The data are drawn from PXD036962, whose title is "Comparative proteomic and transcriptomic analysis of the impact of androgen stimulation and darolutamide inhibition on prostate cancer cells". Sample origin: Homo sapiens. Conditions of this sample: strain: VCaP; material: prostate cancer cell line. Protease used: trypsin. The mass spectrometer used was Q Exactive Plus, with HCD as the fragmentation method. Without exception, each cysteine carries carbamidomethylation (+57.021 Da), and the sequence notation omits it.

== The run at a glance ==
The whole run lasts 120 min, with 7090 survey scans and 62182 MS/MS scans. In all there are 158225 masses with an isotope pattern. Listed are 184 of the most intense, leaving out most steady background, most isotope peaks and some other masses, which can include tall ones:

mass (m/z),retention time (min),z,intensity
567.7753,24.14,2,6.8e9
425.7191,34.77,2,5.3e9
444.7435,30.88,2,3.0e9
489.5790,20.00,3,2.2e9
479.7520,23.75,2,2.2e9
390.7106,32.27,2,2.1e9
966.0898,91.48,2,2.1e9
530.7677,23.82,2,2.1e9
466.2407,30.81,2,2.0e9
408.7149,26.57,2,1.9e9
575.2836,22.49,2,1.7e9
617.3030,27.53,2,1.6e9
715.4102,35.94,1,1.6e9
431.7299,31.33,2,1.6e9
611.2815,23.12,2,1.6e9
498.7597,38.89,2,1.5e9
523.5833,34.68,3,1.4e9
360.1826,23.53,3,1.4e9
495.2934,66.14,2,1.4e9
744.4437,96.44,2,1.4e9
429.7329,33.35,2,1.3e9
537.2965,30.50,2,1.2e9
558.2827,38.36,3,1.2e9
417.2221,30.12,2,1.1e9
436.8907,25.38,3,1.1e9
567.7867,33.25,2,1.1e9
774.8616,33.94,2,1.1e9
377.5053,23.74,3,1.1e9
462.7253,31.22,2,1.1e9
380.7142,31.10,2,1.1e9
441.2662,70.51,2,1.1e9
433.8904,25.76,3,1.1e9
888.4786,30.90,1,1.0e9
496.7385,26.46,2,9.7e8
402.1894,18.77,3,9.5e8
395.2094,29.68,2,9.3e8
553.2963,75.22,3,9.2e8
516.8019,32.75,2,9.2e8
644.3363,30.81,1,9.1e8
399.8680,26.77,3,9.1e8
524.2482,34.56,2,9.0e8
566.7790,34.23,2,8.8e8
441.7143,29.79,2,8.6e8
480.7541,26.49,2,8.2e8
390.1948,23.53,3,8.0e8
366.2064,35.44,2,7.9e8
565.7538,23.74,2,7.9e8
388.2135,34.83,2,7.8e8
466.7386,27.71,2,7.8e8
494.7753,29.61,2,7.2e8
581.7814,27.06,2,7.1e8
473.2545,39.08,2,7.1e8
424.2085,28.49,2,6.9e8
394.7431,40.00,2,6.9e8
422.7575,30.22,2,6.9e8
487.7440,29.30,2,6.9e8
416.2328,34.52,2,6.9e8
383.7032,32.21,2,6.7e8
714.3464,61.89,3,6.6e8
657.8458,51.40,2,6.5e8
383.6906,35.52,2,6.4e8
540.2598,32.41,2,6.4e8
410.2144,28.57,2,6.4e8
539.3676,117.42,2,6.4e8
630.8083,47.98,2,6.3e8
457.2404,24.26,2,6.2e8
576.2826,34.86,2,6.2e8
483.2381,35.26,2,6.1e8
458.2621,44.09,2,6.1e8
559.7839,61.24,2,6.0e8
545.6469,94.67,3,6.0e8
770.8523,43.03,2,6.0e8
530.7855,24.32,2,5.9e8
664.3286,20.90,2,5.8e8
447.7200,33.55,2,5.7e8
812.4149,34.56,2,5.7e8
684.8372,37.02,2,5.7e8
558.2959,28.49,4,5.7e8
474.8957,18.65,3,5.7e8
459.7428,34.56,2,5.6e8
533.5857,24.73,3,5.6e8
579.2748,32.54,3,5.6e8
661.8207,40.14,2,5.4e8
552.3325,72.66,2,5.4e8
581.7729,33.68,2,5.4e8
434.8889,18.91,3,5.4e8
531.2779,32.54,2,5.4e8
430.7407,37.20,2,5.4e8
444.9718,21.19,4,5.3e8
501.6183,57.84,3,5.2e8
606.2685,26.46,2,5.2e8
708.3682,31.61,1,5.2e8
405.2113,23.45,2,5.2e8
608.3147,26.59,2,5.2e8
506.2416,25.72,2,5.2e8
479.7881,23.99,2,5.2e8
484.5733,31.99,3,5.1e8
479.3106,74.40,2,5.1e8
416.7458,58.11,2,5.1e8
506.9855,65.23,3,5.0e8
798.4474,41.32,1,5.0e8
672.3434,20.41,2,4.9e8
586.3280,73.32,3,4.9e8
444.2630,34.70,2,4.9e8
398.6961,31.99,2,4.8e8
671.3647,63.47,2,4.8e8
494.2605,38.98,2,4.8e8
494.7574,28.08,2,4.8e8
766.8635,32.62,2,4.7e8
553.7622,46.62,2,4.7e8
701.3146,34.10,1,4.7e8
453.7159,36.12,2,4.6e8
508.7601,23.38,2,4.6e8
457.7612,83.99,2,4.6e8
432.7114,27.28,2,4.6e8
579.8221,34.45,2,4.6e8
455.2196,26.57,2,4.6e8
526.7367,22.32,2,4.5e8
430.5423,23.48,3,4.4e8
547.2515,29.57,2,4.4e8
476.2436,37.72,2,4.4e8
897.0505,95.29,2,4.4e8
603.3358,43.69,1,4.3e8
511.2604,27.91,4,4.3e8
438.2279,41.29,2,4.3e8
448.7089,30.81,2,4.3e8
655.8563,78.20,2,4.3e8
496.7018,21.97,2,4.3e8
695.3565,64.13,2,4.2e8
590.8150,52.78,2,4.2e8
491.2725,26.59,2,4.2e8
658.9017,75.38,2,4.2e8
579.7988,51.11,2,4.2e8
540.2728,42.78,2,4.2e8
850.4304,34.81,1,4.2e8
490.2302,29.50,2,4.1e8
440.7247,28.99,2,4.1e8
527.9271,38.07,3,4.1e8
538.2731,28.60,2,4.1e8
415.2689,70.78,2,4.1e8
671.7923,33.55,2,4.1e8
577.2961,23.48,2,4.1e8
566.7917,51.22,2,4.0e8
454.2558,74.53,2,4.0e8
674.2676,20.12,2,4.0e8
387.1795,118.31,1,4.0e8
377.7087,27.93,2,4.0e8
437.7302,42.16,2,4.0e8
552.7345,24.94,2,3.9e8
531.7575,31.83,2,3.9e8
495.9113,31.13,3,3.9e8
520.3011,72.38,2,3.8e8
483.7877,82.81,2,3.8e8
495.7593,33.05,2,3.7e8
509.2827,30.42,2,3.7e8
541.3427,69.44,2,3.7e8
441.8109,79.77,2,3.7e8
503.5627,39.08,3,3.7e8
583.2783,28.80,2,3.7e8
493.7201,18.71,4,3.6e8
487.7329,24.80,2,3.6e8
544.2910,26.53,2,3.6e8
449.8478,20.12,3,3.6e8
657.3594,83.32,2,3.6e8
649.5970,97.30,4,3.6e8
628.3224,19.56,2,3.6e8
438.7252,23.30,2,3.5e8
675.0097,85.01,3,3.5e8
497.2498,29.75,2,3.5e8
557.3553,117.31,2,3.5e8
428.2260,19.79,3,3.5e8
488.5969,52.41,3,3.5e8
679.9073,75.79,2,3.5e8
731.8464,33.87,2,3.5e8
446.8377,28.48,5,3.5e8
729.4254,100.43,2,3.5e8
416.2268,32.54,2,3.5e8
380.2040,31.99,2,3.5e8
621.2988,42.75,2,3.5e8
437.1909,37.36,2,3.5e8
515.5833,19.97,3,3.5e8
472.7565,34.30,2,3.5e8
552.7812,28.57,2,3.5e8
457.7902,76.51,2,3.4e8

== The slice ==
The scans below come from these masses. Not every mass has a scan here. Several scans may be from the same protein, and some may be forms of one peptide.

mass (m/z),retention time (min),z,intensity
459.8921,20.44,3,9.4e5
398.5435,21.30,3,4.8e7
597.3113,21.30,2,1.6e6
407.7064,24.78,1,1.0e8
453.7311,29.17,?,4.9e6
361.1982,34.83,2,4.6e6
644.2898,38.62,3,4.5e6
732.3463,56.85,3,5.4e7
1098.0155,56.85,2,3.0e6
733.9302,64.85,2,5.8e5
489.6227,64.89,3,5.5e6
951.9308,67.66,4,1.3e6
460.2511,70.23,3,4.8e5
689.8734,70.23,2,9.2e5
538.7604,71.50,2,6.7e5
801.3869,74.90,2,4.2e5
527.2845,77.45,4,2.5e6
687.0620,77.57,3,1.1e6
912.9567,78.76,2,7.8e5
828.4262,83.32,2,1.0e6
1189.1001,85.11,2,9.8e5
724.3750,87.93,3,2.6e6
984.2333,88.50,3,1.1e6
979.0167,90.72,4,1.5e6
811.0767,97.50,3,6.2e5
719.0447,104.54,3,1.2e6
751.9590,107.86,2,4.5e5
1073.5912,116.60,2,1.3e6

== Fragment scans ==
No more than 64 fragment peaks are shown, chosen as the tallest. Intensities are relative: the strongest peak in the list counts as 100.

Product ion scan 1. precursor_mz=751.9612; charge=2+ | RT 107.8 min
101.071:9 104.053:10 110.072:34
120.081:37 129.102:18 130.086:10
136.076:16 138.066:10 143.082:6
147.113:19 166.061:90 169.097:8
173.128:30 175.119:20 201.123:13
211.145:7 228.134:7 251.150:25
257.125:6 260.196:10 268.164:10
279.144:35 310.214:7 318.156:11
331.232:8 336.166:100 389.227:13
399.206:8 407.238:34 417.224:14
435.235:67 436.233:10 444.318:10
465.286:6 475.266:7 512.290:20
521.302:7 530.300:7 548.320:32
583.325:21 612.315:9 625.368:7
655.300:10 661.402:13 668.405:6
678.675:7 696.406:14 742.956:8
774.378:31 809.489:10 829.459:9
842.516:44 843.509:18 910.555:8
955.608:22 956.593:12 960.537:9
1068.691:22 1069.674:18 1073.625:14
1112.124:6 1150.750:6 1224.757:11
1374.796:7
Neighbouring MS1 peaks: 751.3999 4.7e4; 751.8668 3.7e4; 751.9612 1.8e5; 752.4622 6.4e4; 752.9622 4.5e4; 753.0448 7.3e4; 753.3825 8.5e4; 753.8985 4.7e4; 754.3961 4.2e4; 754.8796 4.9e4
Explained peaks: [(147.11, "y1"), (260.20, "y2"), (331.23, "y3"), (444.32, "y4"), (842.52, "y8"), (955.61, "y9"), (1068.69, "y10"), (1224.76, "y12"), (166.06, "b1"), (279.14, "b2"), (336.17, "b3"), (435.24, "b4"), (548.32, "b5"), (661.40, "b6"), (530.30, "b10^2"), (129.10, "y1-H2O"), (130.09, "y1-NH3"), (318.16, "b3-H2O"), (417.22, "b4-H2O"), (910.56, "b9-H2O"), (521.30, "b10-H2O^2"), (138.07, "a1"), (251.15, "a2"), (407.24, "a4"), (742.96, "precursor-H2O^2"), (169.10, "PA internal"), (211.15, "LP internal"), (268.16, "PAV internal"), (399.21, "PAVM internal"), (512.29, "PAVML internal"), (583.33, "PAVMLA internal"), (104.05, "imm(M)"), (110.07, "imm(H)")]
Match: [Formyl]-HLGVILPAVMLALK
How sure: 0.90
Protein: Stalled ribosome sensor GCN1 (GCN1, Q92616)

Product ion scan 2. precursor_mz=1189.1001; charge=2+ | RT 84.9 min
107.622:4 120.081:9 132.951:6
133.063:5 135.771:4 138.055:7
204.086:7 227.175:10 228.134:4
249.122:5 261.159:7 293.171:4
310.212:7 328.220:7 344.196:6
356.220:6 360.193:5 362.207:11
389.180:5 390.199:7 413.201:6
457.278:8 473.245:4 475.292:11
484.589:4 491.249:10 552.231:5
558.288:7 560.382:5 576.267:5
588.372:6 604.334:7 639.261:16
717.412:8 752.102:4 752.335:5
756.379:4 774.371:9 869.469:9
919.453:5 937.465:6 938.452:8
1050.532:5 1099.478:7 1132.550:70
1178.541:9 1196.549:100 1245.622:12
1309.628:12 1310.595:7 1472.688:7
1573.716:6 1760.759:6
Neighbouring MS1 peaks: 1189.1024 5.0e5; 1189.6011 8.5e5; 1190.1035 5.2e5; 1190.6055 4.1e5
Explained peaks: [(552.23, "y4"), (639.26, "y5"), (752.34, "y6"), (1099.48, "y9"), (1196.55, "y10"), (1309.63, "y11"), (1472.69, "y12"), (1573.72, "y13"), (1132.55, "y19^2"), (227.18, "b2"), (328.22, "b3"), (475.29, "b4"), (588.37, "b5"), (717.41, "b6"), (1178.54, "y10-H2O"), (1245.62, "y11-CH4SO"), (310.21, "b3-H2O"), (457.28, "b4-H2O"), (1050.53, "b9-H2O"), (249.12, "TF internal"), (261.16, "FL internal"), (344.20, "LTF-H2O internal"), (362.21, "LTF internal"), (390.20, "FLE internal"), (491.25, "TFLE internal"), (558.29, "PPSYI internal"), (120.08, "imm(F)")]
Match: ILTFLESTYIPPSYISEM[Oxidation]EK
How sure: 0.99
Protein: Nuclear pore membrane glycoprotein 210 (NUP210, Q8TEM1)

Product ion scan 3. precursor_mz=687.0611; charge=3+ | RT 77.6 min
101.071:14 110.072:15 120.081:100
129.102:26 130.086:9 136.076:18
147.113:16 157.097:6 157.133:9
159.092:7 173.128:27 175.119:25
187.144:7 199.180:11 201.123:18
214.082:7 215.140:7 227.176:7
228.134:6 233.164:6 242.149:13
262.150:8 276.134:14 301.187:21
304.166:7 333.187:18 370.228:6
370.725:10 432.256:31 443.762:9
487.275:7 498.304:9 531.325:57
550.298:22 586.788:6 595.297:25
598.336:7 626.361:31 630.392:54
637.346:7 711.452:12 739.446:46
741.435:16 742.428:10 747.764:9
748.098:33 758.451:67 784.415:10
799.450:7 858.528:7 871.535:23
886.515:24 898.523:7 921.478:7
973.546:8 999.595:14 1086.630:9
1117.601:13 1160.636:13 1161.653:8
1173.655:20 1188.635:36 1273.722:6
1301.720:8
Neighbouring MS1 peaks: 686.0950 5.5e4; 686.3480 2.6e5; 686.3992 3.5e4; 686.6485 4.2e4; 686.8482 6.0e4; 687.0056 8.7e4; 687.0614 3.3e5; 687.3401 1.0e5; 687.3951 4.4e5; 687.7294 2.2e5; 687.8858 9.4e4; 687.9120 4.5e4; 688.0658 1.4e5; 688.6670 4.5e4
Explained peaks: [(175.12, "y1"), (262.15, "y2"), (333.19, "y3"), (432.26, "y4"), (531.33, "y5"), (630.39, "y6"), (758.45, "y7"), (871.54, "y8"), (999.60, "y10"), (1086.63, "y11"), (1173.66, "y12"), (498.30, "b4"), (626.36, "b5"), (739.45, "b6"), (370.23, "b6^2"), (886.52, "b7"), (443.76, "b7^2"), (973.55, "b8"), (487.28, "b8^2"), (1117.60, "b10"), (1188.64, "b11"), (1301.72, "b12"), (370.73, "y7-H2O^2"), (550.30, "b10-H2O^2"), (711.45, "a6"), (1160.64, "a11"), (1273.72, "a12"), (228.13, "QV internal"), (242.15, "QL internal"), (101.07, "imm(Q)"), (120.08, "imm(F)")]
Match: RLVEQLFSSGAIQVVVASR
How sure: 0.99
Protein: U5 small nuclear ribonucleoprotein 200 kDa helicase (SNRNP200, O75643)

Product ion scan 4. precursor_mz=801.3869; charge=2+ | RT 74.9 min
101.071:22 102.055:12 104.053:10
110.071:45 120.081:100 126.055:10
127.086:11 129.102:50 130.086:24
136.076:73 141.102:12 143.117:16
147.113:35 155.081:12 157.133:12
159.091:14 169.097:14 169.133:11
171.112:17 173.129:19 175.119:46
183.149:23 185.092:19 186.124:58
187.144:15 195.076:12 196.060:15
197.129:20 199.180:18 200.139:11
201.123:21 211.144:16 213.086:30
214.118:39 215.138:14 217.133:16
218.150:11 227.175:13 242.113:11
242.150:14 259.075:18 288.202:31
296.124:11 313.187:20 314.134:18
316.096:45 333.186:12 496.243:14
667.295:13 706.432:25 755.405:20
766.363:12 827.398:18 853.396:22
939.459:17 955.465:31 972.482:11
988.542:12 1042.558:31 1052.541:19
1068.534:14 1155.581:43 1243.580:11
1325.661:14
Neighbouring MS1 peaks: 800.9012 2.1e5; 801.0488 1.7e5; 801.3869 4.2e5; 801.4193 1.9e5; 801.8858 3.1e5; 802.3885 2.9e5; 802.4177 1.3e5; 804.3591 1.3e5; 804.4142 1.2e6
Explained peaks: [(175.12, "y1"), (333.19, "y3"), (496.24, "y4"), (827.40, "y6"), (955.47, "y7"), (1068.53, "y8"), (1155.58, "y9"), (1325.66, "y11"), (213.09, "b2-CH4SO"), (259.08, "b2-H2O"), (316.10, "b3-H2O"), (102.06, "a1"), (101.07, "imm(Q)"), (104.05, "imm(M)"), (136.08, "imm(Y)"), (159.09, "imm(W)")]
Match: EM[Oxidation]GLSLQW[Dioxidation]LYSAR
How sure: 0.90
Protein: Transferrin receptor protein 1 (TFRC, P02786)

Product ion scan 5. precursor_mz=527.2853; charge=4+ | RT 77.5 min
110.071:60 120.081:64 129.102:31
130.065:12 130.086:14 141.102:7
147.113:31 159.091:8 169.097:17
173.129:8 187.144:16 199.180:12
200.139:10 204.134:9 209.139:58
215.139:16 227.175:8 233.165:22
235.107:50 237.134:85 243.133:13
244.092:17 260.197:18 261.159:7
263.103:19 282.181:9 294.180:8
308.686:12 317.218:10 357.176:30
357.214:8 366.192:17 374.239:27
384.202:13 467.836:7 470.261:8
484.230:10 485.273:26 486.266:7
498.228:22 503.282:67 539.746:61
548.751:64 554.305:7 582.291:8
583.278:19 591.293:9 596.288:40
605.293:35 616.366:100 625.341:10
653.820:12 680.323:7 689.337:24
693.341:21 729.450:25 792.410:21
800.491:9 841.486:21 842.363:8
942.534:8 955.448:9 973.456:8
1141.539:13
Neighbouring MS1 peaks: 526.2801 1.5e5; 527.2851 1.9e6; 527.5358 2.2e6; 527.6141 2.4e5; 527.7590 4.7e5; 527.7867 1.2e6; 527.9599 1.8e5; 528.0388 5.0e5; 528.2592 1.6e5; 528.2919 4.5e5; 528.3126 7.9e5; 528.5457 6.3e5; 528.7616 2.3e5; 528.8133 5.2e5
Explained peaks: [(147.11, "y1"), (260.20, "y2"), (374.24, "y3"), (503.28, "y4"), (616.37, "y5"), (308.69, "y5^2"), (729.45, "y6"), (800.49, "y7"), (237.13, "b2"), (384.20, "b3"), (498.23, "b9^2"), (548.75, "b10^2"), (605.29, "b11^2"), (653.82, "b12^2"), (689.34, "b13^2"), (129.10, "y1-H2O"), (130.09, "y1-NH3"), (357.21, "y3-NH3"), (485.27, "y4-H2O"), (366.19, "b3-H2O"), (539.75, "b10-H2O^2"), (596.29, "b11-H2O^2"), (209.14, "a2"), (141.10, "PA-CO internal"), (169.10, "PA internal"), (187.14, "TL-CO internal"), (199.18, "LL-CO internal"), (215.14, "TL internal"), (227.18, "LL internal"), (243.13, "LE internal"), (244.09, "EN internal"), (282.18, "LPA internal"), (357.18, "LEN internal"), (470.26, "LLEN internal"), (110.07, "imm(H)"), (120.08, "imm(F)"), (159.09, "imm(W)")]
Match: HVFWGSGSHTLPALLENLK
How sure: 0.99
Protein: Transferrin receptor protein 1 (TFRC, P02786)

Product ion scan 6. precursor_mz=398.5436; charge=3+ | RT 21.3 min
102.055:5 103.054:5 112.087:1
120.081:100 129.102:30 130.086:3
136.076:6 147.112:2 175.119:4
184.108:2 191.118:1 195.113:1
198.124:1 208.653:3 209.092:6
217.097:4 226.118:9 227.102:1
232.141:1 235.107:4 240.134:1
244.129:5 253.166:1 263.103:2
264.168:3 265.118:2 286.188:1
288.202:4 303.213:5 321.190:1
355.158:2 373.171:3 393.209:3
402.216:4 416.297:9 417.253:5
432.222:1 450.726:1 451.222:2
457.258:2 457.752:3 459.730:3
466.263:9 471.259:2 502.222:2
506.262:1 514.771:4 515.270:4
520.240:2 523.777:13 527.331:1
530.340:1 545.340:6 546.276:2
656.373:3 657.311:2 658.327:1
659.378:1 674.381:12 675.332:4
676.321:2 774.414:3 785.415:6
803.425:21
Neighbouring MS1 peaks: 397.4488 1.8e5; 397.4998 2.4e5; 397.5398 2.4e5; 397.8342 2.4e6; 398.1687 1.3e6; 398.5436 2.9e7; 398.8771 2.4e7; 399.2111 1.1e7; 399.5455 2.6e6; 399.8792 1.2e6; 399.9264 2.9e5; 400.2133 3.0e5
Explained peaks: [(147.11, "y1"), (303.21, "y2"), (416.30, "y3"), (208.65, "y3^2"), (545.34, "y4"), (674.38, "y5"), (803.43, "y6"), (402.22, "y6^2"), (466.26, "y7^2"), (523.78, "y8^2"), (263.10, "b2"), (520.24, "b4"), (129.10, "y1-H2O"), (130.09, "y1-NH3"), (286.19, "y2-NH3"), (527.33, "y4-H2O"), (264.17, "y4-H2O^2"), (656.37, "y5-H2O"), (785.42, "y6-H2O"), (393.21, "y6-H2O^2"), (457.26, "y7-H2O^2"), (457.75, "y7-NH3^2"), (514.77, "y8-H2O^2"), (235.11, "a2"), (244.13, "DK internal"), (355.16, "DKE-H2O internal"), (373.17, "DKE internal"), (102.06, "imm(E)"), (112.09, "imm(R-NH3)"), (120.08, "imm(F)"), (515.27, "y8-H2O^2 M+1")]
Match: FDKEEEIRK
How sure: 0.99
Protein: Stalled ribosome sensor GCN1 (GCN1, Q92616)
Apparently also in the isolation window: KYEDEINKR, 3+, precursor 398.88. Ions: y1 175.12, y3 417.25, y4 530.34, y5 659.38, y6 774.41

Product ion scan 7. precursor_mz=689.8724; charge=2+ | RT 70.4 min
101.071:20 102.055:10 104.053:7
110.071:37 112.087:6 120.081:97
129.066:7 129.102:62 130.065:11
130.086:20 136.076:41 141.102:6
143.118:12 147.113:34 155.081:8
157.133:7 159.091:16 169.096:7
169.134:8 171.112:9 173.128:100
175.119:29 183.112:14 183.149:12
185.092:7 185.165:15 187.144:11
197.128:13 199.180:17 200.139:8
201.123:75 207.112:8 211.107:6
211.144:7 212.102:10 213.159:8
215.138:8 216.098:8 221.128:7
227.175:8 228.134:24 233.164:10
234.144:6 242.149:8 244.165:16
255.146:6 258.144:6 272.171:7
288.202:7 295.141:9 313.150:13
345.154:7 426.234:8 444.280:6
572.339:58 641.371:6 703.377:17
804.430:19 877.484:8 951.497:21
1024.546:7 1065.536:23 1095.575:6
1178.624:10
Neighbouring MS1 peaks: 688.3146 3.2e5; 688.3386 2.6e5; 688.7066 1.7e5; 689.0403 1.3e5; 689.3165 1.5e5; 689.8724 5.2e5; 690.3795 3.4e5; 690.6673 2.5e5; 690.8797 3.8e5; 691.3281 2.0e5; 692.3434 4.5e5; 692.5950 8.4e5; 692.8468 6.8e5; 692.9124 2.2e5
Explained peaks: [(147.11, "y1"), (572.34, "y5"), (703.38, "y6"), (804.43, "y7"), (951.50, "y8"), (1065.54, "y9"), (1178.62, "y10"), (201.12, "b2"), (129.10, "y1-H2O"), (130.09, "y1-NH3"), (183.11, "b2-H2O"), (173.13, "a2"), (185.17, "VI-CO internal"), (187.14, "TI-CO internal"), (197.13, "TI-H2O internal"), (200.14, "IN-CO internal"), (212.10, "PN internal"), (213.16, "VI internal"), (215.14, "TI internal"), (216.10, "NT internal"), (228.13, "IN internal"), (295.14, "PNT-H2O internal"), (313.15, "PNT internal"), (426.23, "PNTI internal"), (104.05, "imm(M)"), (120.08, "imm(F)")]
Match: TVINFTMPNTIK
How sure: 0.99
Protein: Probable ATP-dependent RNA helicase DDX27 (DDX27, Q96GQ7)

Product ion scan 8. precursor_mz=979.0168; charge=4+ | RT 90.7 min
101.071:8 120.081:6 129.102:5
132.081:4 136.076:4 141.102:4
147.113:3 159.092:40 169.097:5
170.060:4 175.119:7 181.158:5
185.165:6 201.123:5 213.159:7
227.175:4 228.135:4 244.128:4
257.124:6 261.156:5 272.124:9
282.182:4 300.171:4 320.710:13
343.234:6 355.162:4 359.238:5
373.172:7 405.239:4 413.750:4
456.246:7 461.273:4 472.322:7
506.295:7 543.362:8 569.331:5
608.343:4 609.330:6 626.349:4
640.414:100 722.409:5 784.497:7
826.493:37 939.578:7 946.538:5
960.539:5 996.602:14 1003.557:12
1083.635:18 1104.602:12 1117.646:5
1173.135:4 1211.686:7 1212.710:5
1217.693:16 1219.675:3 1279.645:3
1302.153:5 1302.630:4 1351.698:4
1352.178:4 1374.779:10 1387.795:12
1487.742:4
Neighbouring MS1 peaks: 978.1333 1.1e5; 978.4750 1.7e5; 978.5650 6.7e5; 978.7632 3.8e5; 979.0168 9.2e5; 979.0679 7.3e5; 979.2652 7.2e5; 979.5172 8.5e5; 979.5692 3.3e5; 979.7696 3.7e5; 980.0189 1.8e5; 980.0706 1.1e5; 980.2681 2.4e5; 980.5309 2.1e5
Explained peaks: [(175.12, "y1"), (359.24, "y3"), (472.32, "y4"), (543.36, "y5"), (640.41, "y6"), (320.71, "y6^2"), (826.49, "y7"), (413.75, "y7^2"), (939.58, "y8"), (996.60, "y9"), (1083.64, "y10"), (1211.69, "y11"), (272.12, "b3"), (373.17, "b4"), (405.24, "y7-NH3^2"), (355.16, "b4-H2O"), (244.13, "a3"), (141.10, "PA-CO internal"), (169.10, "PA internal"), (185.17, "LV-CO internal"), (201.12, "VT internal"), (213.16, "LV internal"), (227.18, "LI internal"), (228.14, "VQ internal"), (282.18, "PAL internal"), (300.17, "LW internal"), (101.07, "imm(Q)"), (159.09, "imm(W)")]
Match: GDVTDTEQLAQEM[Oxidation]LIISHHPSLVAVQSGLWPALLAR picked at isotope +1
How sure: 0.85
Protein: Stalled ribosome sensor GCN1 (GCN1, Q92616)

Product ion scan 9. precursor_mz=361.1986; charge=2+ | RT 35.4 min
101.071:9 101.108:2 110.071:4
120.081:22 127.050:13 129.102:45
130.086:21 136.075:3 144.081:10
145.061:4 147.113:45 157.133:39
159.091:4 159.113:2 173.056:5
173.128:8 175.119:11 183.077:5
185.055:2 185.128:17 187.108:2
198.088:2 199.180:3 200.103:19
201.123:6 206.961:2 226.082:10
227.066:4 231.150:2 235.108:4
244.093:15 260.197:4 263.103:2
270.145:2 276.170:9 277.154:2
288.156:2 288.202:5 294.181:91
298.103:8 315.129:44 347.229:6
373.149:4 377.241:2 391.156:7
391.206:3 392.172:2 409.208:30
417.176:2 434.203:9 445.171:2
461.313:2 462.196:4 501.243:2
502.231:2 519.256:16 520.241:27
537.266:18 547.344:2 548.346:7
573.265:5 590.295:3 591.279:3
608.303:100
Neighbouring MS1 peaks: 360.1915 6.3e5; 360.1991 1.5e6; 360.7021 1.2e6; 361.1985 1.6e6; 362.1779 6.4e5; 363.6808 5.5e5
Explained peaks: [(147.11, "y1"), (294.18, "y2"), (537.27, "y5"), (185.13, "b2"), (129.10, "y1-H2O"), (130.09, "y1-NH3"), (276.17, "y2-H2O"), (277.15, "y2-NH3"), (519.26, "y5-H2O"), (520.24, "y5-NH3"), (157.13, "a2"), (244.09, "GDA internal"), (101.11, "imm(K)"), (120.08, "imm(F)")]
Match: ALGDAFK
How sure: 0.50

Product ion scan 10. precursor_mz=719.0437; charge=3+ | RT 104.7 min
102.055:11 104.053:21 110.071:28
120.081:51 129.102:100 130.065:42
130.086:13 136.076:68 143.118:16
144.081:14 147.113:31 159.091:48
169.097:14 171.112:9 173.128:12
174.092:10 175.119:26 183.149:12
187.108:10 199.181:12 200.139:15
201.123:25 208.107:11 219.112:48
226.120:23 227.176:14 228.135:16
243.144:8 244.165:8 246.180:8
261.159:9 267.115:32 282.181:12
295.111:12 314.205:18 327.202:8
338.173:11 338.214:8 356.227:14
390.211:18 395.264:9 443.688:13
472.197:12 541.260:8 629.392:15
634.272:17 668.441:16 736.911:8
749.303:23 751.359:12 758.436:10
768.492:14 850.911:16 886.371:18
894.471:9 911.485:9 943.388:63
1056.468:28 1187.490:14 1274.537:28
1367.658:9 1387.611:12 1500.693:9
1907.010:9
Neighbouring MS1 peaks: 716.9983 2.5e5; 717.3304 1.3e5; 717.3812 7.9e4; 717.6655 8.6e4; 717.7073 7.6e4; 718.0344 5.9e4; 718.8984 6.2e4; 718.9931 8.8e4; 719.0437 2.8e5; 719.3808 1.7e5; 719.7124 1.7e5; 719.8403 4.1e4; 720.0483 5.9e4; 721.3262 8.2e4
Explained peaks: [(175.12, "y1"), (390.21, "y3"), (634.27, "y5"), (749.30, "y6"), (886.37, "y7"), (443.69, "y7^2"), (943.39, "y8"), (472.20, "y8^2"), (1056.47, "y9"), (1187.49, "y10"), (1274.54, "y11"), (1387.61, "y12"), (1500.69, "y13"), (850.91, "y15^2"), (243.14, "b2"), (356.23, "b3"), (768.49, "b7"), (226.12, "b2-NH3"), (338.21, "b3-H2O"), (314.21, "SLL internal"), (327.20, "NIV internal"), (102.06, "imm(E)"), (104.05, "imm(M)"), (110.07, "imm(H)")]
Match: KNIVSLLLSMLGHDEDNTR
How sure: 0.99
Protein: Stalled ribosome sensor GCN1 (GCN1, Q92616)

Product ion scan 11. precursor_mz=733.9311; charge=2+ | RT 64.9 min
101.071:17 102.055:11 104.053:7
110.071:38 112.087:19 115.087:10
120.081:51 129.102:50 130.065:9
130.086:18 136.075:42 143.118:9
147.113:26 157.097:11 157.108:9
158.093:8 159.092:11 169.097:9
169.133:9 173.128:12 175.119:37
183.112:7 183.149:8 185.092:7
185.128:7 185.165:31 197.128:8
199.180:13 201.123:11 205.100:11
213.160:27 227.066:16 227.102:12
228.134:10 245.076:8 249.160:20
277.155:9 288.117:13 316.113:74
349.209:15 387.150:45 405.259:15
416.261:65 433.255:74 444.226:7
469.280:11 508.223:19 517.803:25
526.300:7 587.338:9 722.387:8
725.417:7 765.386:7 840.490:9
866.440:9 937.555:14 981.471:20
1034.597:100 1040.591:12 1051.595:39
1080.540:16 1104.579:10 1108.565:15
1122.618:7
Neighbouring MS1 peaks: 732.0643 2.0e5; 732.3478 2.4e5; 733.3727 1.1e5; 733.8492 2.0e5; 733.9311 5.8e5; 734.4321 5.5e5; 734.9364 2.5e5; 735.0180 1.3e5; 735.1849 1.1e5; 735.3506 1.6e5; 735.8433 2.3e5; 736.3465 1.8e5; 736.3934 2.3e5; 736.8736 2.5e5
Explained peaks: [(175.12, "y1"), (416.26, "y4"), (840.49, "y8"), (937.56, "y9"), (469.28, "y9^2"), (1034.60, "y10"), (517.80, "y10^2"), (277.16, "b2"), (433.26, "b3"), (1051.60, "b9"), (526.30, "b9^2"), (1122.62, "b10"), (157.11, "y1-H2O"), (158.09, "y1-NH3"), (587.34, "y11-NH3^2"), (249.16, "a2"), (405.26, "a3"), (725.42, "precursor-NH3^2"), (112.09, "imm(R-NH3)"), (136.08, "imm(Y)")]
Match: LYRPPPVLDALGR
How sure: 0.99
Protein: Stalled ribosome sensor GCN1 (GCN1, Q92616)

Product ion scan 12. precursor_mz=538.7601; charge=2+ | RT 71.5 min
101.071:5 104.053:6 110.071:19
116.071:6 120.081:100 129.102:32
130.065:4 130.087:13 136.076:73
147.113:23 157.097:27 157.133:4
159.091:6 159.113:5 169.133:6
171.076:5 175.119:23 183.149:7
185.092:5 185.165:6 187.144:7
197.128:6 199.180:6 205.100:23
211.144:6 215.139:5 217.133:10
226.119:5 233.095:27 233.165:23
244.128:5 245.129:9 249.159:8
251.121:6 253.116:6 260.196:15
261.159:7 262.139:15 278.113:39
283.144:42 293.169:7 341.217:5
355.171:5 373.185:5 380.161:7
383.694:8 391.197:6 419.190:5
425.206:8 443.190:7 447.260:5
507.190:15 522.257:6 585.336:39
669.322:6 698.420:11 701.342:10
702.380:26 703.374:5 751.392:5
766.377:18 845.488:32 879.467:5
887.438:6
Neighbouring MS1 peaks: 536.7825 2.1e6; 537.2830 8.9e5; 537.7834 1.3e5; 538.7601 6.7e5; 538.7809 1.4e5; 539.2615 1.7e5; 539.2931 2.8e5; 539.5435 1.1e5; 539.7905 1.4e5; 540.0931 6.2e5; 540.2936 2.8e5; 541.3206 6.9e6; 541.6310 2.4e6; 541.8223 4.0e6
Explained peaks: [(147.11, "y1"), (260.20, "y2"), (522.26, "y4"), (669.32, "y5"), (766.38, "y6"), (383.69, "y6^2"), (129.10, "y1-H2O"), (130.09, "y1-NH3"), (253.12, "y4-NH3^2"), (702.38, "y6-CH4SO"), (283.14, "a2"), (507.19, "PFM[Oxidation]D internal"), (104.05, "imm(M)"), (120.08, "imm(F)"), (136.08, "imm(Y)")]
Match: YFPFM[Oxidation]DLK
How sure: 0.99
Protein: Nuclear pore membrane glycoprotein 210 (NUP210, Q8TEM1)

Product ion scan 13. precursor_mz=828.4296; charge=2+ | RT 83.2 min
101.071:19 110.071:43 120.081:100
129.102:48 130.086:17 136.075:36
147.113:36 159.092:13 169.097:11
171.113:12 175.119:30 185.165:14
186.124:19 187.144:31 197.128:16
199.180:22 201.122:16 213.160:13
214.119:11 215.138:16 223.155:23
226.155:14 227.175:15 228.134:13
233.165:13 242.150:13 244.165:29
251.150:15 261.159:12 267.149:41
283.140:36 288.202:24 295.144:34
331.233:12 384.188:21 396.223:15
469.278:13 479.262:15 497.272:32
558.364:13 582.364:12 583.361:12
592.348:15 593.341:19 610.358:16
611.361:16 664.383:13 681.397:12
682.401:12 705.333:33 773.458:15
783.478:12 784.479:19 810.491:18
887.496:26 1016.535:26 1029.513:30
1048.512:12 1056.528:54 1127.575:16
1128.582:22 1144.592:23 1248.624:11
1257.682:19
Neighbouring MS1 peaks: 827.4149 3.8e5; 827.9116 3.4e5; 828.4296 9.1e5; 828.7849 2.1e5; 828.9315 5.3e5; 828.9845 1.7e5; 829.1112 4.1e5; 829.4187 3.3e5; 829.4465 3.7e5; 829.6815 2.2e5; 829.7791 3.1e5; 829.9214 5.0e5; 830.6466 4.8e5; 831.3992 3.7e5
Explained peaks: [(147.11, "y1"), (1048.51, "y8"), (1248.62, "y10"), (295.14, "b2"), (129.10, "y1-H2O"), (130.09, "y1-NH3"), (267.15, "a2"), (101.07, "imm(Q)"), (120.08, "imm(F)"), (159.09, "imm(W)")]
Match: FFLSINW[Dioxidation]QDVVQK
How sure: 0.25
Could also be: KGGPKEM[Oxidation]ANLRPEGR (0.05)
Protein: RAC-beta serine/threonine-protein kinase (AKT2, P31751), if the peptide is right

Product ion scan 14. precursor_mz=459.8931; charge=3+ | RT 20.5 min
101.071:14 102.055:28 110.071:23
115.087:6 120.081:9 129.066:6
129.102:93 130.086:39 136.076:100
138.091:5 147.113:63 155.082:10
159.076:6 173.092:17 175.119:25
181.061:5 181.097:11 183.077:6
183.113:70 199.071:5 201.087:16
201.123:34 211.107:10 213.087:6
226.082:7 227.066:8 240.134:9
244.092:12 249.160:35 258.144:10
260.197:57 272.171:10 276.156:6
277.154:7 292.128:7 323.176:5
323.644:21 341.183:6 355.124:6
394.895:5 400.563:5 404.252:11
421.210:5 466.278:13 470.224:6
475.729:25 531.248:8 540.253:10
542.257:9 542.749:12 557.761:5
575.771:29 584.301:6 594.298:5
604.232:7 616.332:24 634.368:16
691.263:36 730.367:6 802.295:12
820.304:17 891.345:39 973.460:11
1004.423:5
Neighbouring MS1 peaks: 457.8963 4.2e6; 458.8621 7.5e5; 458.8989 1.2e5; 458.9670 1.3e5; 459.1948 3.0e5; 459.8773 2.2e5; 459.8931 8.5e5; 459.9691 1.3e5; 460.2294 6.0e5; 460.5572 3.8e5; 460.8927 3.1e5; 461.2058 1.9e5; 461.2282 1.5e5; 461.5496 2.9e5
Explained peaks: [(147.11, "y1"), (276.16, "y2"), (404.25, "y3"), (616.33, "y5"), (730.37, "y6"), (973.46, "y8"), (277.15, "b2"), (129.10, "y1-H2O"), (130.09, "y1-NH3"), (258.14, "y2-H2O"), (421.21, "y7-NH3^2"), (542.26, "y9-H2O^2"), (249.16, "a2"), (341.18, "PDK internal"), (470.22, "PDKE internal"), (101.07, "imm(Q)"), (102.06, "imm(E)"), (136.08, "imm(Y)")]
Match: LYQDQNPDKEK
How sure: 0.99
Protein: Guanine nucleotide-binding protein subunit alpha-14 (GNA14, O95837)

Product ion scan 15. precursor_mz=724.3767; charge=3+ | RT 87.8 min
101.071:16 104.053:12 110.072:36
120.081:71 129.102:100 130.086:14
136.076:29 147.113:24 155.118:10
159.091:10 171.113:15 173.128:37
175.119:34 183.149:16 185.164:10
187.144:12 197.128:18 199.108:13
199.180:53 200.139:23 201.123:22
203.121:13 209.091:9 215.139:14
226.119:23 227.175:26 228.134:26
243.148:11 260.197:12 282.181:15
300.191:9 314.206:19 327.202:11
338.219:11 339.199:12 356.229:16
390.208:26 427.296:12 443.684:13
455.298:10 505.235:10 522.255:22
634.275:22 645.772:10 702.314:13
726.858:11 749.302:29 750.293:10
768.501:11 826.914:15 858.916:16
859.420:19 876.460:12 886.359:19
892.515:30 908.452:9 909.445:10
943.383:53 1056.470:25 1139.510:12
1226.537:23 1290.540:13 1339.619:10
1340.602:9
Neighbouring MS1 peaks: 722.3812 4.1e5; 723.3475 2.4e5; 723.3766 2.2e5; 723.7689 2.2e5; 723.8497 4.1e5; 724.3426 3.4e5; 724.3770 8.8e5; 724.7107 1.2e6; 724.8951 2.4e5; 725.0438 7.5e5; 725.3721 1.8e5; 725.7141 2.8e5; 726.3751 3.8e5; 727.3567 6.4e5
Against scan 10, the neutral mass is about 16.00 Da heavier. Shared peaks include that scan's y1, y3, y5, y6, y7, y7^2, y8 and y9. Shifted by that mass, divided by the ion's charge: scan 10's y11 to 1290.54, y15^2 to 858.92.
Explained peaks: [(175.12, "y1"), (390.21, "y3"), (505.24, "y4"), (634.28, "y5"), (749.30, "y6"), (886.36, "y7"), (443.68, "y7^2"), (943.38, "y8"), (1056.47, "y9"), (1290.54, "y11"), (645.77, "y11^2"), (702.31, "y12^2"), (858.92, "y15^2"), (908.45, "y16^2"), (243.15, "b2"), (356.23, "b3"), (455.30, "b4"), (768.50, "b7"), (1139.51, "y10-CH4SO"), (1226.54, "y11-CH4SO"), (1339.62, "y12-CH4SO"), (826.91, "y15-CH4SO^2"), (226.12, "b2-NH3"), (338.22, "b3-H2O"), (339.20, "b3-NH3"), (282.18, "IVS-H2O internal"), (300.19, "IVS internal"), (314.21, "SLL internal"), (327.20, "NIV internal"), (104.05, "imm(M)"), (110.07, "imm(H)"), (859.42, "y15^2 M+1")]
Match: KNIVSLLLSM[Oxidation]LGHDEDNTR
How sure: 0.99
Protein: Stalled ribosome sensor GCN1 (GCN1, Q92616)

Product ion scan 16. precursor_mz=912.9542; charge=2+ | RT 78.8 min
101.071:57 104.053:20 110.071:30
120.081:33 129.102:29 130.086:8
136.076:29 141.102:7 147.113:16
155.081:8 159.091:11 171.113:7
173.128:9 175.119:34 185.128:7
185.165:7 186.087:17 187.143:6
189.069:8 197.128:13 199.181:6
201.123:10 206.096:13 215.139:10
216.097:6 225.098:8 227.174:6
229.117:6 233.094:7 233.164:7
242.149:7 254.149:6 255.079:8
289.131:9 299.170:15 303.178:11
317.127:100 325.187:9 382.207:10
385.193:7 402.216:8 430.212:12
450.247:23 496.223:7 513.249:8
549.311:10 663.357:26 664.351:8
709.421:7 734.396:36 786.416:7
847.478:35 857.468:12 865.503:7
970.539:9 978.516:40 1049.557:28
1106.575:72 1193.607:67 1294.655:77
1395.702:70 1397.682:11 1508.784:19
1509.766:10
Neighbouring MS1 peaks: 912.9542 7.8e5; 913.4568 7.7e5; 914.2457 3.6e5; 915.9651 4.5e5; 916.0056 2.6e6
Explained peaks: [(175.12, "y1"), (303.18, "y2"), (450.25, "y3"), (549.31, "y4"), (663.36, "y5"), (734.40, "y6"), (847.48, "y7"), (978.52, "y8"), (1049.56, "y9"), (1106.58, "y10"), (1193.61, "y11"), (1294.66, "y12"), (1395.70, "y13"), (1508.78, "y14"), (189.07, "b2"), (317.13, "b3"), (430.21, "b4"), (513.25, "b5-H2O"), (289.13, "a3"), (402.22, "a4"), (185.13, "LA internal"), (186.09, "GQ internal"), (187.14, "LT-CO internal"), (197.13, "LT-H2O internal"), (215.14, "LT internal"), (216.10, "SGA internal"), (242.15, "QL internal"), (299.17, "GQL internal"), (101.07, "imm(Q)"), (104.05, "imm(M)"), (120.08, "imm(F)")]
Match: MGQLTTSGAMLANVFQR
How sure: 0.90
Protein: RAB11-binding protein RELCH (RELCH, Q9P260)

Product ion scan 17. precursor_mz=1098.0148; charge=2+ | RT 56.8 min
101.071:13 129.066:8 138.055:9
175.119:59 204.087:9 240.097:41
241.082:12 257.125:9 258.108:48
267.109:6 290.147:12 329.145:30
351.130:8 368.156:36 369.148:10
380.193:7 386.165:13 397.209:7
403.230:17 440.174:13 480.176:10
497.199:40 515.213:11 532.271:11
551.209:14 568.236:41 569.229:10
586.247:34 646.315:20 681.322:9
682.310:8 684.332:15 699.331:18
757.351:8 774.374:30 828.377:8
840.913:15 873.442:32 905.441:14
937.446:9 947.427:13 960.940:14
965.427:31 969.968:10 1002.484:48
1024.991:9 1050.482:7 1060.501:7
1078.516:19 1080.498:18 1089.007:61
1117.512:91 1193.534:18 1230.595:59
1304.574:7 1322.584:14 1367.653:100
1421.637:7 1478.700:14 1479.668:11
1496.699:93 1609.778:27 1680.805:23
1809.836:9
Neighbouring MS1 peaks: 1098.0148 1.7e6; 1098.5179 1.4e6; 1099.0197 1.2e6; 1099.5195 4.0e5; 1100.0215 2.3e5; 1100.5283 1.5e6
Explained peaks: [(175.12, "y1"), (290.15, "y2"), (403.23, "y3"), (532.27, "y4"), (646.32, "y5"), (774.37, "y6"), (873.44, "y7"), (1002.48, "y8"), (1117.51, "y9"), (1230.60, "y10"), (1367.65, "y11"), (684.33, "y11^2"), (1496.70, "y12"), (1609.78, "y13"), (1680.81, "y14"), (840.91, "y14^2"), (905.44, "y15^2"), (258.11, "b2"), (386.17, "b3"), (515.21, "b4"), (586.25, "b5"), (699.33, "b6"), (828.38, "b7"), (965.43, "b8"), (1078.52, "b9"), (1193.53, "b10"), (1322.58, "b11"), (757.35, "y6-NH3"), (1479.67, "y12-NH3"), (240.10, "b2-H2O"), (241.08, "b2-NH3"), (368.16, "b3-H2O"), (497.20, "b4-H2O"), (568.24, "b5-H2O"), (681.32, "b6-H2O"), (682.31, "b6-NH3"), (947.43, "b8-H2O"), (1060.50, "b9-H2O"), (1304.57, "b11-H2O"), (1089.01, "precursor-H2O^2"), (257.13, "QQ internal"), (267.11, "EH internal"), (329.15, "QEA internal"), (380.19, "IEH internal"), (101.07, "imm(Q)")]
Match: EQQEAIEHIDEVQNEIDR
How sure: 0.99
Protein: Protein SET (SET, Q01105) (or a close relative)

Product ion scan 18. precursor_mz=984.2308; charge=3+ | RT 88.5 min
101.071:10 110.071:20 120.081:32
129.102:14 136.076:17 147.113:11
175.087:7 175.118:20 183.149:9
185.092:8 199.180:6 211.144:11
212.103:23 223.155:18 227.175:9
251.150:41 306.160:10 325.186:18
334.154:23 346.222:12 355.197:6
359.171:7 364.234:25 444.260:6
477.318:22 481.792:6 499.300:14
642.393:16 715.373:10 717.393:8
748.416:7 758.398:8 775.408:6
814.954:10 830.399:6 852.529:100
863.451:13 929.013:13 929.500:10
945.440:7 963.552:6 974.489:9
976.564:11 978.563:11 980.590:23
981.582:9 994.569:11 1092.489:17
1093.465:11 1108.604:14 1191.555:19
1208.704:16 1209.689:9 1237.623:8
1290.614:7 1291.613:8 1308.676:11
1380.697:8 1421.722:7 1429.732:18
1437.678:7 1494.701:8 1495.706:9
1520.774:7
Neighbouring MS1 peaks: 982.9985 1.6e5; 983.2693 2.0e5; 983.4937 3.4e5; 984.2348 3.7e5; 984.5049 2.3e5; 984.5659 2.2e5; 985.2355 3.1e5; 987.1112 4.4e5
Explained peaks: [(175.12, "y1"), (642.39, "y6"), (852.53, "y8"), (980.59, "y9"), (1208.70, "y11"), (978.56, "y18^2"), (251.15, "b2"), (364.23, "b3"), (477.32, "b4"), (994.57, "b8"), (814.95, "b14^2"), (929.01, "b16^2"), (963.55, "y9-NH3"), (481.79, "y9-H2O^2"), (346.22, "b3-H2O"), (976.56, "b8-H2O"), (223.16, "a2"), (183.15, "LP-CO internal"), (199.18, "LI-CO internal"), (211.14, "LP internal"), (227.18, "LI internal"), (355.20, "PEK internal"), (101.07, "imm(Q)"), (110.07, "imm(H)"), (136.08, "imm(Y)")]
Match: HLILPEKYPPPTELLDLQPLPVSALR picked at isotope +1
How sure: 0.90
Protein: U5 small nuclear ribonucleoprotein 200 kDa helicase (SNRNP200, O75643)

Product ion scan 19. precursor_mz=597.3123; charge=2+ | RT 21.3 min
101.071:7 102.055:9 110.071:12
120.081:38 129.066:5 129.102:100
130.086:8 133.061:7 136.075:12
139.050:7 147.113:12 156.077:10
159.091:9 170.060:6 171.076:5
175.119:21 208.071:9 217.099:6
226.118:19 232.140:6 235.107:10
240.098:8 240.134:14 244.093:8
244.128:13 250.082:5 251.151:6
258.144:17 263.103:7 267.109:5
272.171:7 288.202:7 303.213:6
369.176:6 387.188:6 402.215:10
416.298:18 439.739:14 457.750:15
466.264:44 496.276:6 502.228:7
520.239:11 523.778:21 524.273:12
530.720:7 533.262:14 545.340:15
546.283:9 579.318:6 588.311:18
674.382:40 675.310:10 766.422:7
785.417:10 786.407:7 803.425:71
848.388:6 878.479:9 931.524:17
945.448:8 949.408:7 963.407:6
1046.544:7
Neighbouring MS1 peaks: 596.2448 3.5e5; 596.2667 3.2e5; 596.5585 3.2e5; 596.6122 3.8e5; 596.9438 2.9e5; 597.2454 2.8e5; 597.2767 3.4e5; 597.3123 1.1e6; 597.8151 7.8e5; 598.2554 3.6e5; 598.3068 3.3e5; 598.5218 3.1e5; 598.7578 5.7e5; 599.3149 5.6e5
Same neutral mass as scan 6, at another charge and at about the same time. Shared peaks include scan 6's y2, y3, y4, y5, y6, y6^2, y7^2 and y8^2.
Explained peaks: [(147.11, "y1"), (303.21, "y2"), (416.30, "y3"), (545.34, "y4"), (674.38, "y5"), (803.43, "y6"), (402.22, "y6^2"), (931.52, "y7"), (466.26, "y7^2"), (1046.54, "y8"), (523.78, "y8^2"), (263.10, "b2"), (520.24, "b4"), (129.10, "y1-H2O"), (130.09, "y1-NH3"), (785.42, "y6-H2O"), (457.75, "y7-NH3^2"), (502.23, "b4-H2O"), (235.11, "a2"), (588.31, "precursor-H2O^2"), (240.13, "KE-H2O internal"), (244.13, "DK internal"), (258.14, "KE internal"), (369.18, "KEE-H2O internal"), (387.19, "KEE internal"), (102.06, "imm(E)"), (120.08, "imm(F)")]
Match: FDKEEEIRK
How sure: 0.99
Protein: Stalled ribosome sensor GCN1 (GCN1, Q92616)

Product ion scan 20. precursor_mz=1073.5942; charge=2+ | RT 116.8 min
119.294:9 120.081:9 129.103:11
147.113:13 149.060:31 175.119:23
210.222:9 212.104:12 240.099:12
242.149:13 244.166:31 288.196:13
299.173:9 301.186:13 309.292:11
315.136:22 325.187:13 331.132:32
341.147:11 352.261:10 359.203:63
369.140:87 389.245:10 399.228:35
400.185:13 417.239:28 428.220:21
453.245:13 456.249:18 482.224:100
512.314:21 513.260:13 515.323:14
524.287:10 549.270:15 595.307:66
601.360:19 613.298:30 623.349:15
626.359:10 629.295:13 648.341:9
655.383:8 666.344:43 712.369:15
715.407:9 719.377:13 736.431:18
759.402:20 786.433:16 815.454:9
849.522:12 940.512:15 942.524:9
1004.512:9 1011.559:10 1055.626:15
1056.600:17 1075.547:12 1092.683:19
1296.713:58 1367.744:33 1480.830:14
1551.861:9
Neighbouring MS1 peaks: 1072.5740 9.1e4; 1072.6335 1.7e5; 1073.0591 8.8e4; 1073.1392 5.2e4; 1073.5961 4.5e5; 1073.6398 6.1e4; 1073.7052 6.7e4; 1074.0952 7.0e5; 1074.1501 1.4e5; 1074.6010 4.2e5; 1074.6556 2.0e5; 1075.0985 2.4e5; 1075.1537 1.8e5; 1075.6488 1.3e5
Explained peaks: [(175.12, "y1"), (359.20, "y3"), (759.40, "y7"), (1296.71, "y12"), (1367.74, "y13"), (1480.83, "y14"), (1551.86, "y15"), (240.10, "b2"), (369.14, "b3"), (482.22, "b4"), (595.31, "b5"), (666.34, "b6"), (648.34, "b6-H2O"), (212.10, "a2"), (341.15, "a3")]
Match: [Formyl]-NPEILAIAPVLLDALTDPSR
How sure: 0.90
Protein: Stalled ribosome sensor GCN1 (GCN1, Q92616)

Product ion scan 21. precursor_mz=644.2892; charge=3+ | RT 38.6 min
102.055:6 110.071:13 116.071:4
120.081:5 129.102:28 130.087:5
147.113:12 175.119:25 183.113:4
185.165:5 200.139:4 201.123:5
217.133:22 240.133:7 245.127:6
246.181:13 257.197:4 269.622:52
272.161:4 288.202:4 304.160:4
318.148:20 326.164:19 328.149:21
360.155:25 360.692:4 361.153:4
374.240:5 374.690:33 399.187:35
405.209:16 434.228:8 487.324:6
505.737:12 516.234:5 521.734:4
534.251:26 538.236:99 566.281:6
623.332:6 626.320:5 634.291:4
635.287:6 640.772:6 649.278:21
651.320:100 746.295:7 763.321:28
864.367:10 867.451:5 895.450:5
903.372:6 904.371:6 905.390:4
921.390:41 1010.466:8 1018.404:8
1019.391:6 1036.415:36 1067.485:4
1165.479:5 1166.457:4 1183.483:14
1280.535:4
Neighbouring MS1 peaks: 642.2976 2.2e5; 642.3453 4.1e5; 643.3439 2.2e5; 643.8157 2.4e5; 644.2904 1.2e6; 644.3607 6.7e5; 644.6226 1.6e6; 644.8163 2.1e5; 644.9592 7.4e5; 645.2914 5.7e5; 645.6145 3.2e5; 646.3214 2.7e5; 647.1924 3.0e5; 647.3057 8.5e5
Explained peaks: [(175.12, "y1"), (304.16, "y2"), (405.21, "y3"), (534.25, "y4"), (649.28, "y5"), (763.32, "y6"), (864.37, "y7"), (921.39, "y8"), (1036.42, "y9"), (1183.48, "y10"), (1280.54, "y11"), (640.77, "y11^2"), (538.24, "b4"), (269.62, "b4^2"), (651.32, "b5"), (326.16, "b5^2"), (374.69, "b6^2"), (1010.47, "b8"), (505.74, "b8^2"), (1067.49, "b9"), (746.30, "y6-NH3"), (903.37, "y8-H2O"), (904.37, "y8-NH3"), (1018.40, "y9-H2O"), (1019.39, "y9-NH3"), (1165.48, "y10-H2O"), (1166.46, "y10-NH3"), (634.29, "b5-NH3"), (217.13, "PF-CO internal"), (245.13, "PF internal"), (360.16, "PFD internal"), (102.06, "imm(E)"), (110.07, "imm(H)"), (120.08, "imm(F)")]
Match: HREDIPFDGTNDETER
How sure: 0.99
Protein: RWD domain-containing protein 2B (RWDD2B, P57060)

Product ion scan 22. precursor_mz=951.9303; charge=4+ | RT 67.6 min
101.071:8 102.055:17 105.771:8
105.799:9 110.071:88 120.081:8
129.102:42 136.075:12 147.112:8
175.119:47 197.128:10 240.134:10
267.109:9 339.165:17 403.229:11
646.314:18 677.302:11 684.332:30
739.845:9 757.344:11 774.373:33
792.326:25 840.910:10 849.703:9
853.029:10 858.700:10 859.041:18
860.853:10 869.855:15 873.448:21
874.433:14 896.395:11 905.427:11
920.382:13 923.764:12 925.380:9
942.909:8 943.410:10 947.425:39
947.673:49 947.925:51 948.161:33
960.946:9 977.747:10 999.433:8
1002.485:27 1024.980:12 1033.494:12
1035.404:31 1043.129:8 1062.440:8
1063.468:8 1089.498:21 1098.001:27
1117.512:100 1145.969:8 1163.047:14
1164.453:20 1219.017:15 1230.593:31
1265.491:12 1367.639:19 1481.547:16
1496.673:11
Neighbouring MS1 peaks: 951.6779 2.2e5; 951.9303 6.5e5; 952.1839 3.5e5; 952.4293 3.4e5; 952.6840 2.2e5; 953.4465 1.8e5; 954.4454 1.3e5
Explained peaks: nothing assigned
Match: not identified

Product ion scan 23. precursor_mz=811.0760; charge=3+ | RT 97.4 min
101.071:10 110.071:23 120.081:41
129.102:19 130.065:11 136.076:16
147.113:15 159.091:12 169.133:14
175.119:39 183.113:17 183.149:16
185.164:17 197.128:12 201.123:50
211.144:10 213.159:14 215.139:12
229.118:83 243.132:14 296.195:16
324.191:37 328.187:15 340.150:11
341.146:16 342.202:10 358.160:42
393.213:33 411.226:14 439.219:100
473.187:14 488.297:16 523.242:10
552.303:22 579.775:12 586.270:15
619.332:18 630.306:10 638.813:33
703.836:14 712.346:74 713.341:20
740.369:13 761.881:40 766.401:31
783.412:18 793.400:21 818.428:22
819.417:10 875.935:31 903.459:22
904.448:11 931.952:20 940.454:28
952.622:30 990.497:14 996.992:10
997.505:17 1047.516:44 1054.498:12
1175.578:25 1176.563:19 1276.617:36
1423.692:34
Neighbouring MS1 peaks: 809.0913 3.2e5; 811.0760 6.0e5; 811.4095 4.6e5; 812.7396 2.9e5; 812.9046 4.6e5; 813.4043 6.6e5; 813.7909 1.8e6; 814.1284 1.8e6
Explained peaks: [(175.12, "y1"), (488.30, "y4"), (619.33, "y5"), (766.40, "y6"), (903.46, "y7"), (990.50, "y8"), (1047.52, "y9"), (1175.58, "y10"), (1276.62, "y11"), (638.81, "y11^2"), (1423.69, "y12"), (712.35, "y12^2"), (761.88, "y13^2"), (818.43, "y14^2"), (875.94, "y15^2"), (940.45, "y16^2"), (996.99, "y17^2"), (1054.50, "y18^2"), (324.19, "b3"), (439.22, "b4"), (552.30, "b5"), (579.78, "y10-NH3^2"), (630.31, "y11-NH3^2"), (703.84, "y12-NH3^2"), (931.95, "y16-NH3^2"), (183.11, "a2"), (296.20, "a3"), (411.23, "a4"), (185.16, "VL-CO internal"), (201.12, "LD-CO internal"), (213.16, "VL internal"), (215.14, "LE-CO internal"), (229.12, "LD internal"), (243.13, "LE internal"), (328.19, "VLD internal"), (340.15, "DLE-H2O internal"), (342.20, "LDL internal"), (358.16, "DLE internal"), (473.19, "DLED internal"), (101.07, "imm(Q)"), (110.07, "imm(H)"), (120.08, "imm(F)")]
Match: [Gln->pyro-Glu]-QVLDLEDLVFTQGSHFMANKR
How sure: 0.99
Protein: U5 small nuclear ribonucleoprotein 200 kDa helicase (SNRNP200, O75643)

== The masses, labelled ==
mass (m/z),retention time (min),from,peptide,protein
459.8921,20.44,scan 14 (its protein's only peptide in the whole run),LYQDQNPDKEK,GNA14 (rests on one peptide)
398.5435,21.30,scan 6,FDKEEEIRK,GCN1
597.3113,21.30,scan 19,FDKEEEIRK,GCN1
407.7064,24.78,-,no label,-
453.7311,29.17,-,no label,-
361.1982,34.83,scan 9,ALGDAFK (uncertain),-
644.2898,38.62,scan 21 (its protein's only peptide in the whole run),HREDIPFDGTNDETER,RWDD2B (rests on one peptide)
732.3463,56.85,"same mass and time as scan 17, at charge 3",EQQEAIEHIDEVQNEIDR,SET (or a close relative)
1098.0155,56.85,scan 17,EQQEAIEHIDEVQNEIDR,SET (or a close relative)
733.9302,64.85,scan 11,LYRPPPVLDALGR,GCN1
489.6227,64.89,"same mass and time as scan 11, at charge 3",LYRPPPVLDALGR,GCN1
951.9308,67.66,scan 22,no label,-
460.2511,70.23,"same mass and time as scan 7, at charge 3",TVINFTMPNTIK,DDX27
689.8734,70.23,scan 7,TVINFTMPNTIK,DDX27
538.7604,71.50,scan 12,YFPFM[Oxidation]DLK,NUP210
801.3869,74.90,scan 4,EM[Oxidation]GLSLQW[Dioxidation]LYSAR,TFRC
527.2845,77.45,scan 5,HVFWGSGSHTLPALLENLK,TFRC
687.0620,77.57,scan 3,RLVEQLFSSGAIQVVVASR,SNRNP200
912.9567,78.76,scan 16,MGQLTTSGAMLANVFQR,RELCH
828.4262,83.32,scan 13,FFLSINW[Dioxidation]QDVVQK (only a guess),"AKT2, if the peptide is right"
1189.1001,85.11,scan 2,ILTFLESTYIPPSYISEM[Oxidation]EK,NUP210
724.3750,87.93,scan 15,KNIVSLLLSM[Oxidation]LGHDEDNTR,GCN1
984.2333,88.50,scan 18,HLILPEKYPPPTELLDLQPLPVSALR picked at isotope +1,SNRNP200
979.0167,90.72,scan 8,GDVTDTEQLAQEM[Oxidation]LIISHHPSLVAVQSGLWPALLAR picked at isotope +1,GCN1
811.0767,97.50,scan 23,[Gln->pyro-Glu]-QVLDLEDLVFTQGSHFMANKR,SNRNP200
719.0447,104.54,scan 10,KNIVSLLLSMLGHDEDNTR,GCN1
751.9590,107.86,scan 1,[Formyl]-HLGVILPAVMLALK,GCN1
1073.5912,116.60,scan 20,[Formyl]-NPEILAIAPVLLDALTDPSR,GCN1

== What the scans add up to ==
- Scans 1, 6, 8, 10, 11, 15, 19 and 20: 6 peptides of Stalled ribosome sensor GCN1 (GCN1, Q92616). These scans cover residues 658-693, 1135-1143, 1209-1221, 1571-1590, 2108-2121 and 2425-2443 of its 2671 residues.
- Scans 2 and 12: 2 peptides of Nuclear pore membrane glycoprotein 210 (NUP210, Q8TEM1). These scans cover residues 179-198 and 1013-1020 of its 1887 residues.
- Scans 3, 18 and 23: 3 peptides of U5 small nuclear ribonucleoprotein 200 kDa helicase (SNRNP200, O75643). These scans cover residues 407-427, 1288-1313 and 1630-1648 of its 2136 residues.
- Scans 4 and 5: 2 peptides of Transferrin receptor protein 1 (TFRC, P02786). These scans cover residues 634-646 and 699-717 of its 760 residues.